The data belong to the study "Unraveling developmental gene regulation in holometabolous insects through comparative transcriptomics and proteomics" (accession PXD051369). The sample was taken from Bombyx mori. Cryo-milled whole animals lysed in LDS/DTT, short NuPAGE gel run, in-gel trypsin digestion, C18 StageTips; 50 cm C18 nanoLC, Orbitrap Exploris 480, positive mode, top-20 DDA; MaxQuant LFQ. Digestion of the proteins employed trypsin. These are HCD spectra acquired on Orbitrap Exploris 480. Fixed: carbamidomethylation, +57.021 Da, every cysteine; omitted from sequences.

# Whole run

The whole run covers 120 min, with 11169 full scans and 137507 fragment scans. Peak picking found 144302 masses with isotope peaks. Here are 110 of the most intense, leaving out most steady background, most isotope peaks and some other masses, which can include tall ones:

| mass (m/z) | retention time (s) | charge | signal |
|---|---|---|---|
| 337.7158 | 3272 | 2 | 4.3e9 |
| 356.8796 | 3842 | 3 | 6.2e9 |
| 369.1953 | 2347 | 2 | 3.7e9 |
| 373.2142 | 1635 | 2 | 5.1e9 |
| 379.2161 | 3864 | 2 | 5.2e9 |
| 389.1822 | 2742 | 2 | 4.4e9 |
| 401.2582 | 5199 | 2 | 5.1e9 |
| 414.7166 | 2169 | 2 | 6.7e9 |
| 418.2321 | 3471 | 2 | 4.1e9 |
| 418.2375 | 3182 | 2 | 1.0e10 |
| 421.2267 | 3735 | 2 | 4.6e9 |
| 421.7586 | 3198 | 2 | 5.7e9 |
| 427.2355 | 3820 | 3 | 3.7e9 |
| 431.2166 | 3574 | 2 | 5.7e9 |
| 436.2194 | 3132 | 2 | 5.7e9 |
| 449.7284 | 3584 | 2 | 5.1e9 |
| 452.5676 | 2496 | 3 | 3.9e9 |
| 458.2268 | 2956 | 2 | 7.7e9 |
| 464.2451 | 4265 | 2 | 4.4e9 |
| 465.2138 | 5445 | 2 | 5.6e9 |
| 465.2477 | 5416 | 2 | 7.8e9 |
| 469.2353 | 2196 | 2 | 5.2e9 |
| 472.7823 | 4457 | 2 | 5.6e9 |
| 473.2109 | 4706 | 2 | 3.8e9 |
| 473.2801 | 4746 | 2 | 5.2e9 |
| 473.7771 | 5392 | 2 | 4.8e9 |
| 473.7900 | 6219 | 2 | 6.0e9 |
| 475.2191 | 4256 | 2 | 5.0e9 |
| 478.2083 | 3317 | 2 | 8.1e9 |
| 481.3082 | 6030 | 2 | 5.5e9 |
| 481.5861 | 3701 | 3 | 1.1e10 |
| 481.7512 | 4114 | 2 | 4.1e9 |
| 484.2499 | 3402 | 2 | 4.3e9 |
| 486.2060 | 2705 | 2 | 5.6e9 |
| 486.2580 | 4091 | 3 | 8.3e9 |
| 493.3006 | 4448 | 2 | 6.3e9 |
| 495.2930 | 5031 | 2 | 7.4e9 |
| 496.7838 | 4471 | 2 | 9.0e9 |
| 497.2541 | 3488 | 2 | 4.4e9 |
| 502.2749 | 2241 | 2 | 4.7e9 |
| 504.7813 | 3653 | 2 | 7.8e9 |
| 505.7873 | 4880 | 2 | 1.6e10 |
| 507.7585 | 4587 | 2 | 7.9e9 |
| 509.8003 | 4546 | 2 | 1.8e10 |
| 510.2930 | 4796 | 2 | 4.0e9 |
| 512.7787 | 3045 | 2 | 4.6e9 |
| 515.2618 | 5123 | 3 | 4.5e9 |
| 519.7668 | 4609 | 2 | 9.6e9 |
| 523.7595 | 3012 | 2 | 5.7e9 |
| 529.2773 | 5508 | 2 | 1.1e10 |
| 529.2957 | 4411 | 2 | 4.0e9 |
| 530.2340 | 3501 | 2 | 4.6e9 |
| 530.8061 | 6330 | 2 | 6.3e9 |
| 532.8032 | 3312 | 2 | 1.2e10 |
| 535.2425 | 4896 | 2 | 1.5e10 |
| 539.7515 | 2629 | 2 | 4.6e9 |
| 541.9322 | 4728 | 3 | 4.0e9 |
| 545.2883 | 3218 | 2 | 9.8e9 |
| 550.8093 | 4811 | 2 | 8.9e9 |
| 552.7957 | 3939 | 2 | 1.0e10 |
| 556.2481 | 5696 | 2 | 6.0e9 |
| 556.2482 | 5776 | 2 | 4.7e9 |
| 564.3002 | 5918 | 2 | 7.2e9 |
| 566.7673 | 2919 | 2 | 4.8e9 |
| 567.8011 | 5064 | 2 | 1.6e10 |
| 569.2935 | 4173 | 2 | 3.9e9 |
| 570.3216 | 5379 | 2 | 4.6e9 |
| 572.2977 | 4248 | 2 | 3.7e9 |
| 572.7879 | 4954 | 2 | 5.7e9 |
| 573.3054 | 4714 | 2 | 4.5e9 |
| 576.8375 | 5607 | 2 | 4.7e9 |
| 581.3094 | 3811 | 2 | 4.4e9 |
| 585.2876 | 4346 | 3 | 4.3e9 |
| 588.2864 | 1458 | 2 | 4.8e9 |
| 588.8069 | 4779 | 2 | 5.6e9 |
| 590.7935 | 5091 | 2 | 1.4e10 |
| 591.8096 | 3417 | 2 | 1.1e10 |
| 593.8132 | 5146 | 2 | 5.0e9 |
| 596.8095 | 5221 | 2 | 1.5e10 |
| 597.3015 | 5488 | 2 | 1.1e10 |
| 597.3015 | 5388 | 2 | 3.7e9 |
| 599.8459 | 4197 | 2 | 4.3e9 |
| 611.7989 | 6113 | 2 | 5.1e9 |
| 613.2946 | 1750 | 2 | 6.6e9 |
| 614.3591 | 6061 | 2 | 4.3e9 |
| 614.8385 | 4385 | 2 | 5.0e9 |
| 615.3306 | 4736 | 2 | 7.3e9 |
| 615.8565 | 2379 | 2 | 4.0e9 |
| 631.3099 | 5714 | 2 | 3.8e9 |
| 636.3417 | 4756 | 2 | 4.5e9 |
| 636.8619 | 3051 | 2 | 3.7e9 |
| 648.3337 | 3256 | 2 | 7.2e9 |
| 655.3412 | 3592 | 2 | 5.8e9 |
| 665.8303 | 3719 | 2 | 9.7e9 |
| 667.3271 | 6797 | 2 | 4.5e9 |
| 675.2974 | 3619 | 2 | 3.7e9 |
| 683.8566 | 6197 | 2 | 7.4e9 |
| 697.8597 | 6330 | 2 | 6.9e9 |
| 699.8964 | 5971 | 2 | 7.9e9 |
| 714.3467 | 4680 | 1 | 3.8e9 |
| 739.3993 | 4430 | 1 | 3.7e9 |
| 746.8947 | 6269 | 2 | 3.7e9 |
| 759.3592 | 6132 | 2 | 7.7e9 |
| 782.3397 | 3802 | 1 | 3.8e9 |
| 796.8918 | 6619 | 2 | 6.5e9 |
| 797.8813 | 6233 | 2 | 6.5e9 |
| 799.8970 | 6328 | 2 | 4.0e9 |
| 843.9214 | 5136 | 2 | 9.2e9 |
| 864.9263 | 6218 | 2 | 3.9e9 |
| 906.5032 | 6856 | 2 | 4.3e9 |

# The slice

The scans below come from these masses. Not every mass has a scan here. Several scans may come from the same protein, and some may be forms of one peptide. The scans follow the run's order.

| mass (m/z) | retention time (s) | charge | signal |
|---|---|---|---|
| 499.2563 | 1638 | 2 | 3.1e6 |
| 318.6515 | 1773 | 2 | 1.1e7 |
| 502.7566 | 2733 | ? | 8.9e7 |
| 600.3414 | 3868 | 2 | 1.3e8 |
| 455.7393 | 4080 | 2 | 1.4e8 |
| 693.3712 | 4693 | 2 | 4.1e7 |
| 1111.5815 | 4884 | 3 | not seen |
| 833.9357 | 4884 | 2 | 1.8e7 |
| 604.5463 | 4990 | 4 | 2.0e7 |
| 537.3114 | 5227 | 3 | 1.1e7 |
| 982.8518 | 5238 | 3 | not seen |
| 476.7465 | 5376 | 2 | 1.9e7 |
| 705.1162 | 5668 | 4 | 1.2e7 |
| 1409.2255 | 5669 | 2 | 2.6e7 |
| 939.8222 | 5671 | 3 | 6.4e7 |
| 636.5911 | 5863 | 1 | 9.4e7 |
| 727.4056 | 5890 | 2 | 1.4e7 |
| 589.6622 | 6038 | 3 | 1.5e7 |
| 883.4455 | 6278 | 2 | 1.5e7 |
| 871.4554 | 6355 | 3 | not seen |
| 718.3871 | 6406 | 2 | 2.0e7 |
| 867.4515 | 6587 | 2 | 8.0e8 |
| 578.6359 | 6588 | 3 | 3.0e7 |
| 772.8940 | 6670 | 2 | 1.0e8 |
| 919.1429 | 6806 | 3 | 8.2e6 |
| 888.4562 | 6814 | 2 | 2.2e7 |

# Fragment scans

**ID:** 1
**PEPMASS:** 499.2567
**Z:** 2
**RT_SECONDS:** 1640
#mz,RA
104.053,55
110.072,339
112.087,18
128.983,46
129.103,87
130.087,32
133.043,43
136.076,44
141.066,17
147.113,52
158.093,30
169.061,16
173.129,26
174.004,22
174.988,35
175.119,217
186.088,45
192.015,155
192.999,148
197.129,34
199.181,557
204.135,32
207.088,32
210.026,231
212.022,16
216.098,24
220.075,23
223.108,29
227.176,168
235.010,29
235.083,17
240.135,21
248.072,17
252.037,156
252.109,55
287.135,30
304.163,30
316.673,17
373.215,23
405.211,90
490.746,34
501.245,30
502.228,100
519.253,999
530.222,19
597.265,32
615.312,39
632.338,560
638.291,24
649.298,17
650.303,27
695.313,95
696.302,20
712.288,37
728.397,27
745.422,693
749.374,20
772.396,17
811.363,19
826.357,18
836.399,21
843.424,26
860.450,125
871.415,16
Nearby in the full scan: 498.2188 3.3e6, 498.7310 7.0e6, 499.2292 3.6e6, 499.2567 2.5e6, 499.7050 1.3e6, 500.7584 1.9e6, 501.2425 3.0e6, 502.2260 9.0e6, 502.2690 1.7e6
Best candidate: HNSEIIER
Match probability: 98%
From: DnaJ-19 (101738661, H6VTQ9)
Peaks accounted for: [(175.119, "y1"), (304.163, "y2"), (860.450, "y7"), (252.109, "b2"), (158.093, "y1-NH3"), (287.135, "y2-NH3"), (728.397, "y6-H2O"), (843.424, "y7-NH3"), (235.083, "b2-NH3"), (490.746, "precursor-NH3(2+)"), (110.072, "immonium H"), (112.087, "immonium R-NH3")]

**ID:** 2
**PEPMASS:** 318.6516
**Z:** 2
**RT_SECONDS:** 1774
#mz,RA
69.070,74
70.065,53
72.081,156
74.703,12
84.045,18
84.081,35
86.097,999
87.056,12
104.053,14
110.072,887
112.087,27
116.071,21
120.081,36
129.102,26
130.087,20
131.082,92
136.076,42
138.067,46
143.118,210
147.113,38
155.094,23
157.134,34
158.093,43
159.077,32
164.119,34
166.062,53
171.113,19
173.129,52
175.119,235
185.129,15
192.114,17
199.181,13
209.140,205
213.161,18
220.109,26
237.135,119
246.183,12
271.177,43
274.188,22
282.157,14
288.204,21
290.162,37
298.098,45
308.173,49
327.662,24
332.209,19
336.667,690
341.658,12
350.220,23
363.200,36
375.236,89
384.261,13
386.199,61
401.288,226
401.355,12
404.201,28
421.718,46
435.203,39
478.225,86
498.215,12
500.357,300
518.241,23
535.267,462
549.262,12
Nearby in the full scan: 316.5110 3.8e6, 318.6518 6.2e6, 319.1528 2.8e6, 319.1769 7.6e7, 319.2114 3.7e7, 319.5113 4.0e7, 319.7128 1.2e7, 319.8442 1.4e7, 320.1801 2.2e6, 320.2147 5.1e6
Best candidate: no peptide assigned

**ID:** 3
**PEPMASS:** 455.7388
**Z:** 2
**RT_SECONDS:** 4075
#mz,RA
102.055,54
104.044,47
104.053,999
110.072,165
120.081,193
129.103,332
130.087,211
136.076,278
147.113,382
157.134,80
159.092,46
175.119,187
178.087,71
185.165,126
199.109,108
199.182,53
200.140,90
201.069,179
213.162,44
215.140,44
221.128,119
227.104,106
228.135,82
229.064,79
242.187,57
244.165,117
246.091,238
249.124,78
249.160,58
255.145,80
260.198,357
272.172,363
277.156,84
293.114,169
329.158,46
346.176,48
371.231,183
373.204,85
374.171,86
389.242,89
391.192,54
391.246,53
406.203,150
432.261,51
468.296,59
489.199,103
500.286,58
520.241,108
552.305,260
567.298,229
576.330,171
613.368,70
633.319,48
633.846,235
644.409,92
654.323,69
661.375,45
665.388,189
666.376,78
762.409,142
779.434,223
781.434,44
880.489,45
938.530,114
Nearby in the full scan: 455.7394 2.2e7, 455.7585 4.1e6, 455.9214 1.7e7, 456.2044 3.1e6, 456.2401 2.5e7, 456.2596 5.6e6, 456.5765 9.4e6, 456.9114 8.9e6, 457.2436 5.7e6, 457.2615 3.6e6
Best candidate: MNLYELK
Match probability: 99%
From: Proteasome subunit beta (732999, Q1HPR0)
Peaks accounted for: [(147.113, "y1"), (260.198, "y2"), (389.242, "y3"), (552.305, "y4"), (665.388, "y5"), (779.434, "y6"), (246.091, "b2"), (129.103, "y1-H2O"), (130.087, "y1-NH3"), (242.187, "y2-H2O"), (371.231, "y3-H2O"), (762.409, "y6-NH3"), (229.064, "b2-NH3"), (200.140, "internal NL-CO"), (228.135, "internal NL"), (249.160, "internal LY-CO"), (277.156, "internal LY"), (293.114, "internal YE"), (520.241, "internal NLYE"), (102.055, "immonium E"), (104.053, "immonium M"), (136.076, "immonium Y")]

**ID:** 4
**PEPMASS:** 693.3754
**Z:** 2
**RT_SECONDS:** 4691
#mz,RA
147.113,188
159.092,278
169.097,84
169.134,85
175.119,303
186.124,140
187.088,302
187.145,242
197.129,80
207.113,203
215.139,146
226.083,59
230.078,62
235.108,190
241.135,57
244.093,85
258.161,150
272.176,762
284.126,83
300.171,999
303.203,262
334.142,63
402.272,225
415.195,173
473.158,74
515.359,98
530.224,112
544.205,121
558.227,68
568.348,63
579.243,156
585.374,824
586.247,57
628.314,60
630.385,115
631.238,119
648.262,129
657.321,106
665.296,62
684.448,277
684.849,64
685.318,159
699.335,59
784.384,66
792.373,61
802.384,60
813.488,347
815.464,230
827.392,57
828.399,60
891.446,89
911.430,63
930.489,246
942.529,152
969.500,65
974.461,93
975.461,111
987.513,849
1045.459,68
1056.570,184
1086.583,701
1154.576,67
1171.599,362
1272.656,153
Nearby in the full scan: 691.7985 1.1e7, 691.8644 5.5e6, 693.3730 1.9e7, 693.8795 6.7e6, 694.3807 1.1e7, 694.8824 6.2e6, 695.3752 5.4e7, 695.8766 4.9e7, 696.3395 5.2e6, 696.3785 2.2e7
Best candidate: ITDNEEVPSLLR
Match probability: 90%
From: DnaJ-19 (101738661, H6VTQ9)
Peaks accounted for: [(175.119, "y1"), (585.374, "y5"), (684.448, "y6"), (813.488, "y7"), (942.529, "y8"), (1056.570, "y9"), (1171.599, "y10"), (1272.656, "y11"), (215.139, "b2"), (568.348, "y5-NH3"), (1154.576, "y10-NH3"), (628.314, "y11-NH3(2+)"), (197.129, "b2-H2O"), (187.145, "a2"), (684.849, "precursor-NH3(2+)")]

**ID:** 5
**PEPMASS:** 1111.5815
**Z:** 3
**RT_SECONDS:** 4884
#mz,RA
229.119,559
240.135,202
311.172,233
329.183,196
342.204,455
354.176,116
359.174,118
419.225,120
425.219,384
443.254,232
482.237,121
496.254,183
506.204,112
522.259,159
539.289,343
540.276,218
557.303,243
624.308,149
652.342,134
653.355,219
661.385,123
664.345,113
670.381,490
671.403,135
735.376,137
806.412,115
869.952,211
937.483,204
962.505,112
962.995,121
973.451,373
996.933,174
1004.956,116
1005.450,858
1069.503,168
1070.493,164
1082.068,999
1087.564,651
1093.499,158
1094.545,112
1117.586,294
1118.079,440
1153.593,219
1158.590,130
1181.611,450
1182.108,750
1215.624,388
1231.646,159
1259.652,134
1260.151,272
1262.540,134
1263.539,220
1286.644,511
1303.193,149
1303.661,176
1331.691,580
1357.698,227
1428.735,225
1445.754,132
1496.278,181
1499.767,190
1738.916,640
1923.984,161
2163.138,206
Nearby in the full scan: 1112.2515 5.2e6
Best candidate: DLITNIGSGVGAAPAAGGAPAAAAAAGAPAEEKKEEK via the M+1 peak
Match probability: 99%
From: Large ribosomal subunit protein P1 (RpP1, Q5UAU0)
Peaks accounted for: [(661.385, "y5"), (1087.564, "y9"), (1158.590, "y10"), (1215.624, "y11"), (1286.644, "y12"), (1357.698, "y13"), (1428.735, "y14"), (1499.767, "y15"), (1738.916, "y18"), (869.952, "y18(2+)"), (1923.984, "y21"), (962.505, "y21(2+)"), (2163.138, "y24"), (1082.068, "y24(2+)"), (1117.586, "y25(2+)"), (1181.611, "y27(2+)"), (1259.652, "y29(2+)"), (1331.691, "y31(2+)"), (229.119, "b2"), (342.204, "b3"), (443.254, "b4"), (557.303, "b5"), (670.381, "b6"), (539.289, "b5-H2O"), (540.276, "b5-NH3"), (653.355, "b6-NH3"), (240.135, "internal AAP"), (311.172, "internal AAPA"), (329.183, "internal ITN"), (354.176, "internal PAAGG"), (425.219, "internal PAAGGA"), (1118.079, "y25(2+)+i"), (1182.108, "y27(2+)+i"), (1260.151, "y29(2+)+i")]

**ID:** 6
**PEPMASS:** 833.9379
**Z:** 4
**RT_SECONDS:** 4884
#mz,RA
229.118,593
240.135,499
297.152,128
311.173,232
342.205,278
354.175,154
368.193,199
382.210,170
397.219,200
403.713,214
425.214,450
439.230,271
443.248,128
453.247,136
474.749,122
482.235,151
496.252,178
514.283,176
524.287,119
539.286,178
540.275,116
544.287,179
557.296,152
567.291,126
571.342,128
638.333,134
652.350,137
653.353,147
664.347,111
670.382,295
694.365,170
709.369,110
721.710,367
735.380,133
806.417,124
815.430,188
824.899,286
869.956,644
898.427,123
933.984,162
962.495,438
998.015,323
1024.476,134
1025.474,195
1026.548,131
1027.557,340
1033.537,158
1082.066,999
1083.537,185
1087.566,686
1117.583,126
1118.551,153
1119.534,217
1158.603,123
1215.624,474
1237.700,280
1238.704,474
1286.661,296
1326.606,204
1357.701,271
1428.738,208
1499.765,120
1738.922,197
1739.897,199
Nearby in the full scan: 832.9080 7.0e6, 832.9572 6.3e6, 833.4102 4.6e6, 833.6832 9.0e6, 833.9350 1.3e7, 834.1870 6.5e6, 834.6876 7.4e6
Best candidate: DLITNIGSGVGAAPAAGGAPAAAAAAGAPAEEKKEEK via the M+1 peak
Match probability: 99%
From: Large ribosomal subunit protein P1 (RpP1, Q5UAU0)
Peaks accounted for: [(1087.566, "y9"), (544.287, "y9(2+)"), (1158.603, "y10"), (1215.624, "y11"), (1286.661, "y12"), (1357.701, "y13"), (1428.738, "y14"), (1499.765, "y15"), (1738.922, "y18"), (869.956, "y18(2+)"), (933.984, "y20(2+)"), (962.495, "y21(2+)"), (998.015, "y22(2+)"), (1033.537, "y23(2+)"), (1082.066, "y24(2+)"), (721.710, "y24(3+)"), (1117.583, "y25(2+)"), (229.118, "b2"), (342.205, "b3"), (443.248, "b4"), (557.296, "b5"), (670.382, "b6"), (1027.557, "b11"), (539.286, "b5-H2O"), (540.275, "b5-NH3"), (653.353, "b6-NH3"), (240.135, "internal AAP"), (311.173, "internal AAPA"), (382.210, "internal PAAAA"), (425.214, "internal PAAGGA"), (453.247, "internal PAAAAA")]

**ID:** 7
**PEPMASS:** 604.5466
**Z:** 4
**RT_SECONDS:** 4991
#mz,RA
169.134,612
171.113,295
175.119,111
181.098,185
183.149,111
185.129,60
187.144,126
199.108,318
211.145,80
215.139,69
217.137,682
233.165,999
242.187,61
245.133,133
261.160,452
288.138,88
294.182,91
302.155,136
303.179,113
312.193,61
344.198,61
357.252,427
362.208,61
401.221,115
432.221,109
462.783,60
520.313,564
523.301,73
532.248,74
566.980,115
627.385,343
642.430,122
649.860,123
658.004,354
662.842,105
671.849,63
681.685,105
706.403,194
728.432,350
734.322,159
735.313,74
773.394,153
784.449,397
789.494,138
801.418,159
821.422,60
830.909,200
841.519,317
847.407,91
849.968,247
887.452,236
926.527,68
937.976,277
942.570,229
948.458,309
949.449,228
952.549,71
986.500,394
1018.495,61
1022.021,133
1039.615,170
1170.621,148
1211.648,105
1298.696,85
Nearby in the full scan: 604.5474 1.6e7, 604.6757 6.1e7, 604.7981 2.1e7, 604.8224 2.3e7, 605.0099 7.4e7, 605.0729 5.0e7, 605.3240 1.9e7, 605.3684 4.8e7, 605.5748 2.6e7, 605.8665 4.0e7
Best candidate: no peptide assigned

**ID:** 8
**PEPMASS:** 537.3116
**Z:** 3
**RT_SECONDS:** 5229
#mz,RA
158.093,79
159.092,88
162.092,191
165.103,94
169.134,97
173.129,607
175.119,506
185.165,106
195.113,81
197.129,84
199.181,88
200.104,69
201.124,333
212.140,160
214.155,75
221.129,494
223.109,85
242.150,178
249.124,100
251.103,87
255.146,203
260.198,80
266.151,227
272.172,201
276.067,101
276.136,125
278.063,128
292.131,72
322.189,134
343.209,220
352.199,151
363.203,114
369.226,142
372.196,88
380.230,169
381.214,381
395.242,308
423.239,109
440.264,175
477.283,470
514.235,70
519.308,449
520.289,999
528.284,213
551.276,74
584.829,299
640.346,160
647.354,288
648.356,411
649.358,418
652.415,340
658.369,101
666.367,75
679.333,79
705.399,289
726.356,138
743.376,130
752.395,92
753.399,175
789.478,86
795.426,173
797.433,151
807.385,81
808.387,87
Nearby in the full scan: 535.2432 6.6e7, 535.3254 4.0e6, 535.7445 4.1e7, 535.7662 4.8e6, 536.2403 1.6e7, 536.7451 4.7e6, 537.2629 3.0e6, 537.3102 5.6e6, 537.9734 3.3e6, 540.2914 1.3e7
Best candidate: SLLQLAQLPGEERR
Match probability: 90%
From: DnaJ-19 (101738661, H6VTQ9)
Peaks accounted for: [(175.119, "y1"), (743.376, "y6"), (372.196, "y6(2+)"), (528.284, "y9(2+)"), (584.829, "y10(2+)"), (705.399, "y12(2+)"), (201.124, "b2"), (158.093, "y1-NH3"), (726.356, "y6-NH3"), (640.346, "y11-NH3(2+)"), (173.129, "a2")]

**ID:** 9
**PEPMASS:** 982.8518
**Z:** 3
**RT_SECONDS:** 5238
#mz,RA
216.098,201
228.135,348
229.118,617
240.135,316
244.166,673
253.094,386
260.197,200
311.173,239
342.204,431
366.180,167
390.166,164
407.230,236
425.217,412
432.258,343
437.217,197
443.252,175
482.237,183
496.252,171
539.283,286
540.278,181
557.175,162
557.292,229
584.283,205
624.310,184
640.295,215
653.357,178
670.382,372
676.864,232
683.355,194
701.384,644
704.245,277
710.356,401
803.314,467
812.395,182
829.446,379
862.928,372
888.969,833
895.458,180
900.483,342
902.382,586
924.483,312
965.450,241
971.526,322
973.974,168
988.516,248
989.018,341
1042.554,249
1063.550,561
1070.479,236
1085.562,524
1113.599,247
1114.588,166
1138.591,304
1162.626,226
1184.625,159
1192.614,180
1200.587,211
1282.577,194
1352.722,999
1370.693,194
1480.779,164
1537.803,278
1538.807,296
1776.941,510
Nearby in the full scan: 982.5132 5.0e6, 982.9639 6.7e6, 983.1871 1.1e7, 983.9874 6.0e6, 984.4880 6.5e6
Best candidate: DLITNIGSGVGAAPAAGGAPAAAAAAGAPAEEKK via the M+1 peak
Match probability: 99%
From: Large ribosomal subunit protein P1 (RpP1, Q5UAU0)
Peaks accounted for: [(701.384, "y6"), (829.446, "y8"), (900.483, "y9"), (971.526, "y10"), (1042.554, "y11"), (1113.599, "y12"), (1184.625, "y13"), (1352.722, "y15"), (676.864, "y15(2+)"), (1480.779, "y17"), (1537.803, "y18"), (1776.941, "y21"), (888.969, "y21(2+)"), (924.483, "y22(2+)"), (988.516, "y24(2+)"), (1138.591, "y28(2+)"), (229.118, "b2"), (342.204, "b3"), (443.252, "b4"), (557.292, "b5"), (670.382, "b6"), (539.283, "b5-H2O"), (653.357, "b6-NH3"), (216.098, "internal TN"), (228.135, "internal NI"), (240.135, "internal AAP"), (311.173, "internal AAPA"), (425.217, "internal PAAGGA"), (989.018, "y24(2+)+i"), (1538.807, "y18+i")]

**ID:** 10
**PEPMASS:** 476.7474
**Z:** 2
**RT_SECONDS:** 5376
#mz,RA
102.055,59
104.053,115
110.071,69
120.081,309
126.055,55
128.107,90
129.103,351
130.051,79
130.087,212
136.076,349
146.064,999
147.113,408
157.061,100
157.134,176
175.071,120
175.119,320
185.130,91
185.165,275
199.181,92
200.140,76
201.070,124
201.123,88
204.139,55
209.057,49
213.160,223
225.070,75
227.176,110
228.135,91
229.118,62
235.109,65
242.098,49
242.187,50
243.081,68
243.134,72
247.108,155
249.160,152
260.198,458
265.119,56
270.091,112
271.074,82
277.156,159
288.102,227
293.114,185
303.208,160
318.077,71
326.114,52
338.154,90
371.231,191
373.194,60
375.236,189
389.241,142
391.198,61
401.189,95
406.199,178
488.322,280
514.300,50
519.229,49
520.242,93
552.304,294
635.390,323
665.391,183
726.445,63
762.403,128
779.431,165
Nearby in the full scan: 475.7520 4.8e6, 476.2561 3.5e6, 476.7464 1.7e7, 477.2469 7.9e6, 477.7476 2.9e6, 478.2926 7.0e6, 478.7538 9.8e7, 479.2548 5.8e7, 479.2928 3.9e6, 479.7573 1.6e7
Relative to scan 3, the neutral mass is about 42.02 Da heavier. The peaks in common include that scan's y1, y2, y3, y4, y5 and y6. Moved by the same mass: scan 3's b2 to 288.102.
Best candidate: [+42.0106]-MNLYELK
Match probability: 85%
Close rivals: another sequence or form 15%
From: Proteasome subunit beta (732999, Q1HPR0)
Peaks accounted for: [(147.113, "y1"), (260.198, "y2"), (389.241, "y3"), (552.304, "y4"), (665.391, "y5"), (779.431, "y6"), (288.102, "b2"), (401.189, "b3"), (129.103, "y1-H2O"), (130.087, "y1-NH3"), (242.187, "y2-H2O"), (371.231, "y3-H2O"), (762.403, "y6-NH3"), (270.091, "b2-H2O"), (271.074, "b2-NH3"), (146.064, "a1"), (373.194, "a3"), (200.140, "internal NL-CO"), (228.135, "internal NL"), (243.134, "internal EL"), (249.160, "internal LY-CO"), (265.119, "internal YE-CO"), (277.156, "internal LY"), (293.114, "internal YE"), (391.198, "internal NLY"), (406.199, "internal LYE"), (520.242, "internal NLYE"), (102.055, "immonium E"), (104.053, "immonium M"), (136.076, "immonium Y")]

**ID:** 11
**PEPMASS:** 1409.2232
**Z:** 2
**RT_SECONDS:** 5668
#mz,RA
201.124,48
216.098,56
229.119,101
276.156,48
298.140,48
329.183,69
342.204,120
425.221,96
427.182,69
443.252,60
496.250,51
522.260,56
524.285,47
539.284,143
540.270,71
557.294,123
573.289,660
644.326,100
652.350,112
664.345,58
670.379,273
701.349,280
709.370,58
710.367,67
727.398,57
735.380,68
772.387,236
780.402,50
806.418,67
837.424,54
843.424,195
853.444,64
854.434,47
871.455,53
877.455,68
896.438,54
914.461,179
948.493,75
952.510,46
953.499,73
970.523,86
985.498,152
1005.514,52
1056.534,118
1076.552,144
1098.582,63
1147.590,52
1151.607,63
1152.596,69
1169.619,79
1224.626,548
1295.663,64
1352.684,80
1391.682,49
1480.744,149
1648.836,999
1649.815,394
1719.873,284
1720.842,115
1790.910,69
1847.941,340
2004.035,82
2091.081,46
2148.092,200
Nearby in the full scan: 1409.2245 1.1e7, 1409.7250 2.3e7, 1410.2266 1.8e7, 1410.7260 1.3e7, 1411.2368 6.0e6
Best candidate: DLITNIGSGVGAAPAAGGAPAAAAAAGAPAEEK
Match probability: 99%
From: Large ribosomal subunit protein P1 (RpP1, Q5UAU0)
Peaks accounted for: [(276.156, "y2"), (573.289, "y5"), (644.326, "y6"), (701.349, "y7"), (772.387, "y8"), (843.424, "y9"), (914.461, "y10"), (985.498, "y11"), (1056.534, "y12"), (1224.626, "y14"), (1295.663, "y15"), (1352.684, "y16"), (1480.744, "y18"), (1648.836, "y20"), (1719.873, "y21"), (1790.910, "y22"), (1847.941, "y23"), (2004.035, "y25"), (2148.092, "y27"), (229.119, "b2"), (342.204, "b3"), (443.252, "b4"), (557.294, "b5"), (670.379, "b6"), (727.398, "b7"), (871.455, "b9"), (970.523, "b10"), (1098.582, "b12"), (1169.619, "b13"), (539.284, "b5-H2O"), (540.270, "b5-NH3"), (853.444, "b9-H2O"), (854.434, "b9-NH3"), (952.510, "b10-H2O"), (953.499, "b10-NH3"), (1151.607, "b13-H2O"), (1152.596, "b13-NH3"), (201.124, "a2"), (216.098, "internal TN"), (298.140, "internal PAE"), (329.183, "internal ITN"), (427.182, "internal PAEE")]

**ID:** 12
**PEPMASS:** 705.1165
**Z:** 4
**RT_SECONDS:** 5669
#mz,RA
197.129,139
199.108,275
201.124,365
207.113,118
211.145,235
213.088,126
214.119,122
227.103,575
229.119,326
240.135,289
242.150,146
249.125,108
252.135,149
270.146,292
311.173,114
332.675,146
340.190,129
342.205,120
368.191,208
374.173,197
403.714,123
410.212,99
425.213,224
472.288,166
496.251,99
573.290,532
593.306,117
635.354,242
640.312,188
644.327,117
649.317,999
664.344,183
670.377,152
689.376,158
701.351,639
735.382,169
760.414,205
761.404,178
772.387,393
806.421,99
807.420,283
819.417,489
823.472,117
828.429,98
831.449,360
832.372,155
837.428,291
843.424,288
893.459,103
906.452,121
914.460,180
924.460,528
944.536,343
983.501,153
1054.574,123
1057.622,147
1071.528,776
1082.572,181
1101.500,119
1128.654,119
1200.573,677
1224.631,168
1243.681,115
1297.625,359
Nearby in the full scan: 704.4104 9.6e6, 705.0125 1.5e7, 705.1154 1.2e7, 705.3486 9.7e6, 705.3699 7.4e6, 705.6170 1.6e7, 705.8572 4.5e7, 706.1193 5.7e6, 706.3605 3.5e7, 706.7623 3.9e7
The same neutral mass as scan 11, in a different charge state and at about the same time. Shared peaks include that scan's b6, y5, y6, y7, y8, y9, y10 and y14.
Best candidate: DLITNIGSGVGAAPAAGGAPAAAAAAGAPAEEK
Match probability: 90%
From: Large ribosomal subunit protein P1 (RpP1, Q5UAU0)
Peaks accounted for: [(573.290, "y5"), (644.327, "y6"), (701.351, "y7"), (772.387, "y8"), (843.424, "y9"), (914.460, "y10"), (1224.631, "y14"), (924.460, "y23(2+)"), (229.119, "b2"), (342.205, "b3"), (670.377, "b6"), (201.124, "a2"), (214.119, "internal GVG"), (240.135, "internal AAP"), (311.173, "internal AAPA"), (425.213, "internal PAAGGA")]

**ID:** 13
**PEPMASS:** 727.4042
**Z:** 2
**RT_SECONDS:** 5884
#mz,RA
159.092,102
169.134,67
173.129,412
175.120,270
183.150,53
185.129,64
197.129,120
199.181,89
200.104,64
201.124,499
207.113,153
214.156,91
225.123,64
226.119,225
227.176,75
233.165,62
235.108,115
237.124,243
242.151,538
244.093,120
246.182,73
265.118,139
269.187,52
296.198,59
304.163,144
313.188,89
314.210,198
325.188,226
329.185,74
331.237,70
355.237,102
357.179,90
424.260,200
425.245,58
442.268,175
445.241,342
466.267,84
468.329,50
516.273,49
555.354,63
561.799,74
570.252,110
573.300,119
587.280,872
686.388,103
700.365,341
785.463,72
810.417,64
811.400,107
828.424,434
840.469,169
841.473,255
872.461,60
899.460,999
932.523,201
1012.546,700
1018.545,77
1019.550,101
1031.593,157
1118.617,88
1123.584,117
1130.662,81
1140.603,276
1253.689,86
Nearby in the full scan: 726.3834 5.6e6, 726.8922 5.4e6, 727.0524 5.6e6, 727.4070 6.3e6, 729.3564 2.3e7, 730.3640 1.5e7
Best candidate: SLLQLAQLPGEER
Match probability: 99%
From: DnaJ-19 (101738661, H6VTQ9)
Peaks accounted for: [(175.120, "y1"), (304.163, "y2"), (587.280, "y5"), (700.365, "y6"), (828.424, "y7"), (899.460, "y8"), (1012.546, "y9"), (1140.603, "y10"), (1253.689, "y11"), (201.124, "b2"), (314.210, "b3"), (442.268, "b4"), (555.354, "b5"), (570.252, "y5-NH3"), (810.417, "y7-H2O"), (811.400, "y7-NH3"), (1123.584, "y10-NH3"), (561.799, "y10-H2O(2+)"), (296.198, "b3-H2O"), (424.260, "b4-H2O"), (425.245, "b4-NH3"), (173.129, "a2"), (185.129, "internal LA"), (199.181, "internal LL-CO"), (200.104, "internal AQ"), (214.156, "internal LQ-CO"), (227.176, "internal LL"), (242.151, "internal LQ"), (313.188, "internal QLA"), (355.237, "internal LLQ")]

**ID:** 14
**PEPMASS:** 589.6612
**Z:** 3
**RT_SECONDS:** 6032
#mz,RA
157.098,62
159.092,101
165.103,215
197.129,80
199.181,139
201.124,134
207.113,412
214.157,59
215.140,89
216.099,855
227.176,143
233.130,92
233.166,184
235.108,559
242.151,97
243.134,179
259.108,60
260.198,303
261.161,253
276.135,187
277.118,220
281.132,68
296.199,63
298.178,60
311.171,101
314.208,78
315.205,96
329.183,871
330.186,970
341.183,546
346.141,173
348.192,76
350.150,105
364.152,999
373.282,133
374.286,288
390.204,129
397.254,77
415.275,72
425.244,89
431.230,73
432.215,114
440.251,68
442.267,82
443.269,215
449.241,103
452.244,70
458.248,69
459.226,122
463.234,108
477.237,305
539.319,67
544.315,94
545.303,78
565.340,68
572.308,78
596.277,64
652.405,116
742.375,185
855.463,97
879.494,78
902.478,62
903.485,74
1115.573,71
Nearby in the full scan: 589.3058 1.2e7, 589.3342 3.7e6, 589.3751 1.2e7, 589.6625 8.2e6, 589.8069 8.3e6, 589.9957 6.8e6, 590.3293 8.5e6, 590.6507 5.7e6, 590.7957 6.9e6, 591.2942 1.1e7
Best candidate: SPLLQLPYITEDHLK
Match probability: 90%
From: DnaJ-19 (101738661, H6VTQ9)
Peaks accounted for: [(260.198, "y2"), (397.254, "y3"), (742.375, "y6"), (855.463, "y7"), (1115.573, "y9"), (298.178, "b3"), (539.319, "b5"), (652.405, "b6"), (157.098, "a2")]

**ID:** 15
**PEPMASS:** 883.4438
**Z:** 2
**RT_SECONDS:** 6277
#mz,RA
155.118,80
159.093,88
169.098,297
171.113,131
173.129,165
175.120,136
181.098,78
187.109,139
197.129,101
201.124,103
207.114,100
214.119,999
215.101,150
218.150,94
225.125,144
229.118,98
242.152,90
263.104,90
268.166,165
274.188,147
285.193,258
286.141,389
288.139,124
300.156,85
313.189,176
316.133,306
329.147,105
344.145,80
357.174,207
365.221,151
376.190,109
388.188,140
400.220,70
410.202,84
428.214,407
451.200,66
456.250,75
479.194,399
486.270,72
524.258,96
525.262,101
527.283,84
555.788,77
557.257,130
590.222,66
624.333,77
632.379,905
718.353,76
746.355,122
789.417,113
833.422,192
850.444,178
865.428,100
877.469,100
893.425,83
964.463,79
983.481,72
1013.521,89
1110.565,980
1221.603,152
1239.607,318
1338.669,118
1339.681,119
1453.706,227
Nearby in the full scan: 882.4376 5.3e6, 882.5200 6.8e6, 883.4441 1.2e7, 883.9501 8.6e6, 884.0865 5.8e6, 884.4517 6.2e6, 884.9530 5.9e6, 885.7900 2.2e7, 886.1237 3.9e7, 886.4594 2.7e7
Best candidate: AAAVDVEPYW[+31.9898]PGLFAK
Match probability: 90%
From: Large ribosomal subunit protein P1 (RpP1, Q5UAU0)
Peaks accounted for: [(218.150, "y2"), (365.221, "y3"), (632.379, "y6"), (850.444, "y7"), (1013.521, "y8"), (1110.565, "y9"), (555.788, "y9(2+)"), (1239.607, "y10"), (1338.669, "y11"), (1453.706, "y12"), (214.119, "b3"), (313.189, "b4"), (428.214, "b5"), (527.283, "b6"), (201.124, "y2-NH3"), (833.422, "y7-NH3"), (1221.603, "y10-H2O"), (718.353, "y12-H2O(2+)"), (410.202, "b5-H2O"), (285.193, "a4"), (400.220, "a5"), (171.113, "internal AV"), (229.118, "internal VE"), (242.152, "internal AAV"), (268.166, "internal PGL"), (286.141, "internal AVD"), (344.145, "internal DVE"), (479.194, "internal PYW[+31.9898]"), (486.270, "internal PGLFA"), (746.355, "internal PYW[+31.9898]PGL"), (159.093, "immonium W"), (1339.681, "y11+i")]

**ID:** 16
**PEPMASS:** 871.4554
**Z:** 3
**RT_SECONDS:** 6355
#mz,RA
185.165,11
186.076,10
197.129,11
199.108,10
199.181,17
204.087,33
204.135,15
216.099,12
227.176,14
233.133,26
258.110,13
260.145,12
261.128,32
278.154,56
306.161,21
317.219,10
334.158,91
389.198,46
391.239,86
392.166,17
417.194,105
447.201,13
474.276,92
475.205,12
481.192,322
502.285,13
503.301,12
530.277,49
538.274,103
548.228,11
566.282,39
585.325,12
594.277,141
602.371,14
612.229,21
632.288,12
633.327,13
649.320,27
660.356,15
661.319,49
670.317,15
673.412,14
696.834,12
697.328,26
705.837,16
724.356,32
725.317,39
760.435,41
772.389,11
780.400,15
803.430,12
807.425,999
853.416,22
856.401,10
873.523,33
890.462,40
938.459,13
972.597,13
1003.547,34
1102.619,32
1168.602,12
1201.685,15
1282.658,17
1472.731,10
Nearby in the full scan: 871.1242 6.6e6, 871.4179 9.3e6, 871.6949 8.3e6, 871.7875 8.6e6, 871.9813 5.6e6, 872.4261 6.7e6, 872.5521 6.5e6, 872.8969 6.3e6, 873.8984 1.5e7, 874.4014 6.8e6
Best candidate: unassigned

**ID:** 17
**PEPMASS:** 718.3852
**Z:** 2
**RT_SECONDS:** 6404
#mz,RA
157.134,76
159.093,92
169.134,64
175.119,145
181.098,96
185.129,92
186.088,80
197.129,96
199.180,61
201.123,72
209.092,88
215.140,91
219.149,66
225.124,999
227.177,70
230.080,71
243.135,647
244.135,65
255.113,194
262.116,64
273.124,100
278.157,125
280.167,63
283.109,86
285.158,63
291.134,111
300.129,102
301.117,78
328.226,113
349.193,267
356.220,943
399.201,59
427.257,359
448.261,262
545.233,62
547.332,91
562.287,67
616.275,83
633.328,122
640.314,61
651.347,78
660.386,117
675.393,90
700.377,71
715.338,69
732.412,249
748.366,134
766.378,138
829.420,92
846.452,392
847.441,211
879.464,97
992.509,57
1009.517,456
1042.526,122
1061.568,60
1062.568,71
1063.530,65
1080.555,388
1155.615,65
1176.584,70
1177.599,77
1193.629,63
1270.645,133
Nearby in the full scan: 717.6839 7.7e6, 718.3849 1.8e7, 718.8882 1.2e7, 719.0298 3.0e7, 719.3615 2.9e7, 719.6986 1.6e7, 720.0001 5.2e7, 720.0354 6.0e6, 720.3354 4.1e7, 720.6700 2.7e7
Best candidate: [+42.0106]-SILAYNGGAVVAMK
Match probability: 99%
From: Proteasome subunit beta (732999, Q1HPR0)
Peaks accounted for: [(278.157, "y2"), (349.193, "y3"), (448.261, "y4"), (547.332, "y5"), (675.393, "y7"), (732.412, "y8"), (846.452, "y9"), (1009.517, "y10"), (1080.555, "y11"), (1193.629, "y12"), (243.135, "b2"), (356.220, "b3"), (427.257, "b4"), (829.420, "y9-NH3"), (1063.530, "y11-NH3"), (225.124, "b2-H2O"), (215.140, "a2"), (328.226, "a3"), (157.134, "internal LA-CO"), (185.129, "internal LA"), (186.088, "internal GGA"), (199.180, "internal IL-CO"), (227.177, "internal IL"), (285.158, "internal GGAV"), (300.129, "internal NGGA")]
Apparently also in the isolation window: EPVFNANIDLYLDFDKNK (3+, m/z 719.03): y5 651.347, y6 766.378, y7 879.464, y8 1042.526, y9 1155.615, y10 1270.645

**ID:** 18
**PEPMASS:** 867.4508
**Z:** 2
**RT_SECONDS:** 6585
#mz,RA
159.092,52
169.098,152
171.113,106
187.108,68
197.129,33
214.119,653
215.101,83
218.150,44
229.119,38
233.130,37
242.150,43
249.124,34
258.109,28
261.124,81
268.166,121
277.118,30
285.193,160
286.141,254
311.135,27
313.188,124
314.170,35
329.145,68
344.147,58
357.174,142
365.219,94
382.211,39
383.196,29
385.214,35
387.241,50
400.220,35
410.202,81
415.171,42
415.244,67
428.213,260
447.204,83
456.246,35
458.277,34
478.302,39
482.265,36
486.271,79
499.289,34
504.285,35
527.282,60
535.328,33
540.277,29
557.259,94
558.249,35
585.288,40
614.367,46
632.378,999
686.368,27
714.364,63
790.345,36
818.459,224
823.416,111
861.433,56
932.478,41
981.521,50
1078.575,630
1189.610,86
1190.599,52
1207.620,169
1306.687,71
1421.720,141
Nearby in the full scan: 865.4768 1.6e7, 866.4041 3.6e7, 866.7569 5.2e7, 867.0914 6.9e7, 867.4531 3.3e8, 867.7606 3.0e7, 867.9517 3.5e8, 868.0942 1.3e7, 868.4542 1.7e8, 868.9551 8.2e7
Against scan 15, the neutral mass is about 31.99 Da lighter. Recurring here: scan 15's b3, b4, b5, b6, y2, y3 and y6. Moved by the same mass: that scan's y7 to 818.459, y8 to 981.521, y9 to 1078.575, y10 to 1207.620, y11 to 1306.687.
Best candidate: AAAVDVEPYWPGLFAK
Match probability: 99%
From: Large ribosomal subunit protein P1 (RpP1, Q5UAU0)
Peaks accounted for: [(218.150, "y2"), (365.219, "y3"), (478.302, "y4"), (535.328, "y5"), (632.378, "y6"), (818.459, "y7"), (981.521, "y8"), (1078.575, "y9"), (1207.620, "y10"), (1306.687, "y11"), (1421.720, "y12"), (214.119, "b3"), (313.188, "b4"), (428.213, "b5"), (527.282, "b6"), (1189.610, "y10-H2O"), (1190.599, "y10-NH3"), (823.416, "y15-NH3(2+)"), (410.202, "b5-H2O"), (285.193, "a4"), (400.220, "a5"), (499.289, "a6"), (171.113, "internal AV"), (229.119, "internal VE"), (233.130, "internal PY-CO"), (242.150, "internal AAV"), (261.124, "internal PY"), (268.166, "internal PGL"), (286.141, "internal AVD"), (314.170, "internal VDV"), (344.147, "internal DVE"), (447.204, "internal PYW"), (486.271, "internal PGLFA"), (714.364, "internal PYWPGL"), (159.092, "immonium W")]

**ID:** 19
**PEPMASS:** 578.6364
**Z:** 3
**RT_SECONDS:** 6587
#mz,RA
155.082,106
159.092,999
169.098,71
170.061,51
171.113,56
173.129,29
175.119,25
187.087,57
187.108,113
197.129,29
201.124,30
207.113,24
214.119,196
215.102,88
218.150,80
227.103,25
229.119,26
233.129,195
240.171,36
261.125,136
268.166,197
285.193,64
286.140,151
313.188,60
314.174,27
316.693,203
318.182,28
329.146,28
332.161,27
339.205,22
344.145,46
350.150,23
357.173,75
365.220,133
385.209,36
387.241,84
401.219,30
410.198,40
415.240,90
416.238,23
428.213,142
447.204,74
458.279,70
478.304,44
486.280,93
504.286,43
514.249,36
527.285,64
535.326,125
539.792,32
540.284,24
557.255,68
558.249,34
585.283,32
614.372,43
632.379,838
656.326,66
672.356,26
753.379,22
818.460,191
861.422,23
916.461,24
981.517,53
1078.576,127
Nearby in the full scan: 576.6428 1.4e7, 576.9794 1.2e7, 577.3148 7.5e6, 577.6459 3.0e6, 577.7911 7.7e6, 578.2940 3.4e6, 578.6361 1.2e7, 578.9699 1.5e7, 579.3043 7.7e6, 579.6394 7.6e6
Same neutral mass as scan 18, at another charge and at about the same time. Recurring here: that scan's y2, y3, y4, y5, y6, y7, y8 and y9.
Best candidate: AAAVDVEPYWPGLFAK
Match probability: 99%
From: Large ribosomal subunit protein P1 (RpP1, Q5UAU0)
Peaks accounted for: [(218.150, "y2"), (365.220, "y3"), (478.304, "y4"), (535.326, "y5"), (268.166, "y5(2+)"), (632.379, "y6"), (316.693, "y6(2+)"), (818.460, "y7"), (981.517, "y8"), (1078.576, "y9"), (539.792, "y9(2+)"), (214.119, "b3"), (313.188, "b4"), (428.213, "b5"), (527.285, "b6"), (656.326, "b7"), (753.379, "b8"), (201.124, "y2-NH3"), (401.219, "y7-NH3(2+)"), (285.193, "a4"), (155.082, "internal PG"), (171.113, "internal AV"), (187.108, "internal VD-CO"), (215.102, "internal VD"), (227.103, "internal EP"), (229.119, "internal VE"), (233.129, "internal PY-CO"), (261.125, "internal PY"), (286.140, "internal AVD"), (314.174, "internal VDV"), (318.182, "internal GLF"), (344.145, "internal DVE"), (350.150, "internal YW"), (385.209, "internal AVDV"), (447.204, "internal PYW"), (159.092, "immonium W")]

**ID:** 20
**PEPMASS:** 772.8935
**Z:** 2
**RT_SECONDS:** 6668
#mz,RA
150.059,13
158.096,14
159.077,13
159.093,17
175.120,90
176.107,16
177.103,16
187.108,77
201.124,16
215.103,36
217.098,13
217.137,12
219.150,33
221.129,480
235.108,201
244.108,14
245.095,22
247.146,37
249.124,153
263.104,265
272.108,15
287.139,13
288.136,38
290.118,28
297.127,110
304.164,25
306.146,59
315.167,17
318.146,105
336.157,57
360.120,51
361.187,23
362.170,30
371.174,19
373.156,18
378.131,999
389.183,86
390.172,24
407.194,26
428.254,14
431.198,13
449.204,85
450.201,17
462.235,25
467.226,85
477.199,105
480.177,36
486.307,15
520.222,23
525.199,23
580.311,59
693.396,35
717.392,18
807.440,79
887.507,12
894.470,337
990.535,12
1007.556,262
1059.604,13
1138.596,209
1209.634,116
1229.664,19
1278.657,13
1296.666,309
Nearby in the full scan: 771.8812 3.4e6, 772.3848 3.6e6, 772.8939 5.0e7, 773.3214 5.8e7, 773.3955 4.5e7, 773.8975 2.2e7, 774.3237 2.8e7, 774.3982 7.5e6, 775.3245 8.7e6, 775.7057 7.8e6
Best candidate: TFSAMLSNLLYER
Match probability: 99%
From: Proteasome subunit beta (732999, Q1HPR0)
Peaks accounted for: [(175.120, "y1"), (304.164, "y2"), (467.226, "y3"), (580.311, "y4"), (693.396, "y5"), (807.440, "y6"), (894.470, "y7"), (1007.556, "y8"), (1138.596, "y9"), (1209.634, "y10"), (1296.666, "y11"), (249.124, "b2"), (336.157, "b3"), (407.194, "b4"), (287.139, "y2-NH3"), (450.201, "y3-NH3"), (990.535, "y8-NH3"), (1278.657, "y11-H2O"), (318.146, "b3-H2O"), (389.183, "b4-H2O"), (520.222, "b5-H2O"), (221.129, "a2"), (159.077, "internal SA"), (201.124, "internal LS"), (217.098, "internal FS-H2O"), (235.108, "internal FS"), (272.108, "internal SAM-H2O"), (288.136, "internal FSA-H2O"), (290.118, "internal SAM"), (306.146, "internal FSA"), (315.167, "internal LSN"), (428.254, "internal LSNL")]

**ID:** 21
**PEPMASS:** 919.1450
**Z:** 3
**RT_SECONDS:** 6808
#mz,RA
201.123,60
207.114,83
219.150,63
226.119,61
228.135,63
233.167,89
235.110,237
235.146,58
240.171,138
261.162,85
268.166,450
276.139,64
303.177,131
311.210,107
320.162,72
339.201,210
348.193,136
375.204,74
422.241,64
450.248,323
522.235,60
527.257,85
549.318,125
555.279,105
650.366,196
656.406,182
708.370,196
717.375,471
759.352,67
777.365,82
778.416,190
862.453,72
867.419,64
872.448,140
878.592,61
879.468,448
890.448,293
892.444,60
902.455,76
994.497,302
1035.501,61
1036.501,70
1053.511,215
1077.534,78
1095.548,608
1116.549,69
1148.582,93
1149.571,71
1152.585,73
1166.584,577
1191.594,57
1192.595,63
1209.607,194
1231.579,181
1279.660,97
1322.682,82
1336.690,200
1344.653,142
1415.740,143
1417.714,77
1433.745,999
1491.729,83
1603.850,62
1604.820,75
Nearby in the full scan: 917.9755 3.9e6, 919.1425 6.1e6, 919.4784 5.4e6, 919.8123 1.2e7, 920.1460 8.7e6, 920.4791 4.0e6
Best candidate: VFQM[+15.9949]GPTLYVGLPGLATDTQTVFQR
Match probability: 99%
From: Proteasome subunit beta (732999, Q1HPR0)
Peaks accounted for: [(303.177, "y2"), (450.248, "y3"), (549.318, "y4"), (650.366, "y5"), (778.416, "y6"), (879.468, "y7"), (994.497, "y8"), (1095.548, "y9"), (1166.584, "y10"), (1279.660, "y11"), (1336.690, "y12"), (1433.745, "y13"), (717.375, "y13(2+)"), (1603.850, "y15"), (375.204, "b3"), (522.235, "b4"), (777.365, "b7"), (890.448, "b8"), (1053.511, "b9"), (1152.585, "b10"), (1209.607, "b11"), (1322.682, "b12"), (862.453, "y7-NH3"), (1077.534, "y9-H2O"), (1148.582, "y10-H2O"), (1149.571, "y10-NH3"), (1415.740, "y13-H2O"), (708.370, "y13-H2O(2+)"), (759.352, "b7-H2O"), (872.448, "b8-H2O"), (1035.501, "b9-H2O"), (1191.594, "b11-H2O"), (219.150, "a2"), (201.123, "internal TV"), (268.166, "internal GLP"), (320.162, "internal YVG"), (339.201, "internal PGLA"), (555.279, "internal PGLATD"), (1036.501, "b9-H2O+i"), (1192.595, "b11-H2O+i")]
Apparently also in the isolation window: YALFLDDETDPLDALK (2+, m/z 919.96): b2 235.110, b3 348.193, y10 1116.549, y11 1231.579, y12 1344.653, y13 1491.729, y14 1604.820

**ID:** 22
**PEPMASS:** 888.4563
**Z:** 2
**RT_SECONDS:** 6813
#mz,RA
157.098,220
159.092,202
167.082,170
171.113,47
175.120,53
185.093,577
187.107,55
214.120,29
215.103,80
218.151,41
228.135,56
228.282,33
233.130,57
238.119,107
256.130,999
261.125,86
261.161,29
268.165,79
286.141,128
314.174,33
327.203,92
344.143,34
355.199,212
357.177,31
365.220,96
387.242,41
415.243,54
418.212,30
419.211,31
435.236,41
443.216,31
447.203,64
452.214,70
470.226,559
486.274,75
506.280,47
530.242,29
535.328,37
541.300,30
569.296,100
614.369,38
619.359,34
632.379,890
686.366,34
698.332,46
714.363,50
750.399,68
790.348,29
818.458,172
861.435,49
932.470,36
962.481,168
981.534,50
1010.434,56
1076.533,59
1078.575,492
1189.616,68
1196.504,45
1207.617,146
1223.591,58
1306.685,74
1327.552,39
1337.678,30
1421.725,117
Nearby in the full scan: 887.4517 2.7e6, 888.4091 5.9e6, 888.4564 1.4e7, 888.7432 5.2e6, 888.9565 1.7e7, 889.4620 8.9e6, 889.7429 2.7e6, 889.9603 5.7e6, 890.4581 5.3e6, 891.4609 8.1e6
Relative to scan 19, the neutral mass is about 42.01 Da heavier. The peaks in common include scan 19's y2, y3, y5, y6, y7 and y9. Shifted by that mass: scan 19's b3 to 256.130, b4 to 355.199, b5 to 470.226, b6 to 569.296, b7 to 698.332.
Best candidate: [+42.0106]-AAAVDVEPYWPGLFAK
Match probability: 90%
From: Large ribosomal subunit protein P1 (RpP1, Q5UAU0)
Peaks accounted for: [(218.151, "y2"), (365.220, "y3"), (535.328, "y5"), (632.379, "y6"), (818.458, "y7"), (1078.575, "y9"), (1207.617, "y10"), (1306.685, "y11"), (1421.725, "y12"), (185.093, "b2"), (256.130, "b3"), (355.199, "b4"), (470.226, "b5"), (569.296, "b6"), (698.332, "b7"), (1189.616, "y10-H2O"), (167.082, "b2-H2O"), (238.119, "b3-H2O"), (452.214, "b5-H2O"), (157.098, "a2"), (228.135, "a3"), (327.203, "a4"), (541.300, "a6"), (171.113, "internal AV"), (187.107, "internal VD-CO"), (215.103, "internal VD"), (233.130, "internal PY-CO"), (261.125, "internal PY"), (261.161, "internal LF"), (268.165, "internal PGL"), (286.141, "internal AVD"), (314.174, "internal VDV"), (357.177, "internal AAVD"), (443.216, "internal VDVE"), (447.203, "internal PYW"), (486.274, "internal PGLFA"), (714.363, "internal PYWPGL"), (159.092, "immonium W")]

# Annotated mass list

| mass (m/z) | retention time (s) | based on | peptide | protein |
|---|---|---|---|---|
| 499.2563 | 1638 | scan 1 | HNSEIIER | DnaJ-19 (H6VTQ9) |
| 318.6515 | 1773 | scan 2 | unknown | - |
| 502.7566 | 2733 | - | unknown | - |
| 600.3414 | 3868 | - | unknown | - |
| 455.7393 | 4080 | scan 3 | MNLYELK | Proteasome subunit beta (Q1HPR0) |
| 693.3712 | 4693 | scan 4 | ITDNEEVPSLLR | DnaJ-19 (H6VTQ9) |
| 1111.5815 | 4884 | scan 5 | DLITNIGSGVGAAPAAGGAPAAAAAAGAPAEEKKEEK via the M+1 peak | RpP1 |
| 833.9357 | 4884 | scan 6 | DLITNIGSGVGAAPAAGGAPAAAAAAGAPAEEKKEEK via the M+1 peak | RpP1 |
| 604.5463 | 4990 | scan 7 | unknown | - |
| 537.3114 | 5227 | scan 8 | SLLQLAQLPGEERR | DnaJ-19 (H6VTQ9) |
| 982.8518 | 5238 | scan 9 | DLITNIGSGVGAAPAAGGAPAAAAAAGAPAEEKK via the M+1 peak | RpP1 |
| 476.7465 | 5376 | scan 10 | [+42.0106]-MNLYELK | Proteasome subunit beta (Q1HPR0) |
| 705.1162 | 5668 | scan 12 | DLITNIGSGVGAAPAAGGAPAAAAAAGAPAEEK | RpP1 |
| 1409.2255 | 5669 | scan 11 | DLITNIGSGVGAAPAAGGAPAAAAAAGAPAEEK | RpP1 |
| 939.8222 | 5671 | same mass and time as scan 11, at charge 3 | DLITNIGSGVGAAPAAGGAPAAAAAAGAPAEEK | RpP1 |
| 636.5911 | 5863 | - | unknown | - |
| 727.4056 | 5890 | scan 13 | SLLQLAQLPGEER | DnaJ-19 (H6VTQ9) |
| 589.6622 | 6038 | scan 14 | SPLLQLPYITEDHLK | DnaJ-19 (H6VTQ9) |
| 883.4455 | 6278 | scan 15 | AAAVDVEPYW[+31.9898]PGLFAK | RpP1 |
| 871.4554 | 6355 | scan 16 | unknown | - |
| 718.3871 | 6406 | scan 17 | [+42.0106]-SILAYNGGAVVAMK | Proteasome subunit beta (Q1HPR0) |
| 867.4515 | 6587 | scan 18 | AAAVDVEPYWPGLFAK | RpP1 |
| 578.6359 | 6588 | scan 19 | AAAVDVEPYWPGLFAK | RpP1 |
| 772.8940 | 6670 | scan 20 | TFSAMLSNLLYER | Proteasome subunit beta (Q1HPR0) |
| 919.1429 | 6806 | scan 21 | VFQM[+15.9949]GPTLYVGLPGLATDTQTVFQR | Proteasome subunit beta (Q1HPR0) |
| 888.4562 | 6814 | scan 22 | [+42.0106]-AAAVDVEPYWPGLFAK | RpP1 |

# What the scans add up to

- Scans 1, 4, 8, 13 and 14: 5 peptides of DnaJ-19 (101738661, H6VTQ9). These scans cover residues 262-281, 383-397 and 408-421 of its 764 residues.
- Scans 3, 10, 17, 20 and 21: 4 peptides of Proteasome subunit beta (732999, Q1HPR0). These scans cover residues 2-15, 42-66, 71-77 and 86-98 of its 205 residues.
- Scans 5, 6, 9, 11, 12, 15, 18, 19 and 22: 4 peptides of Large ribosomal subunit protein P1 (RpP1, Q5UAU0). These scans cover residues 34-49 and 58-94 of its 112 residues.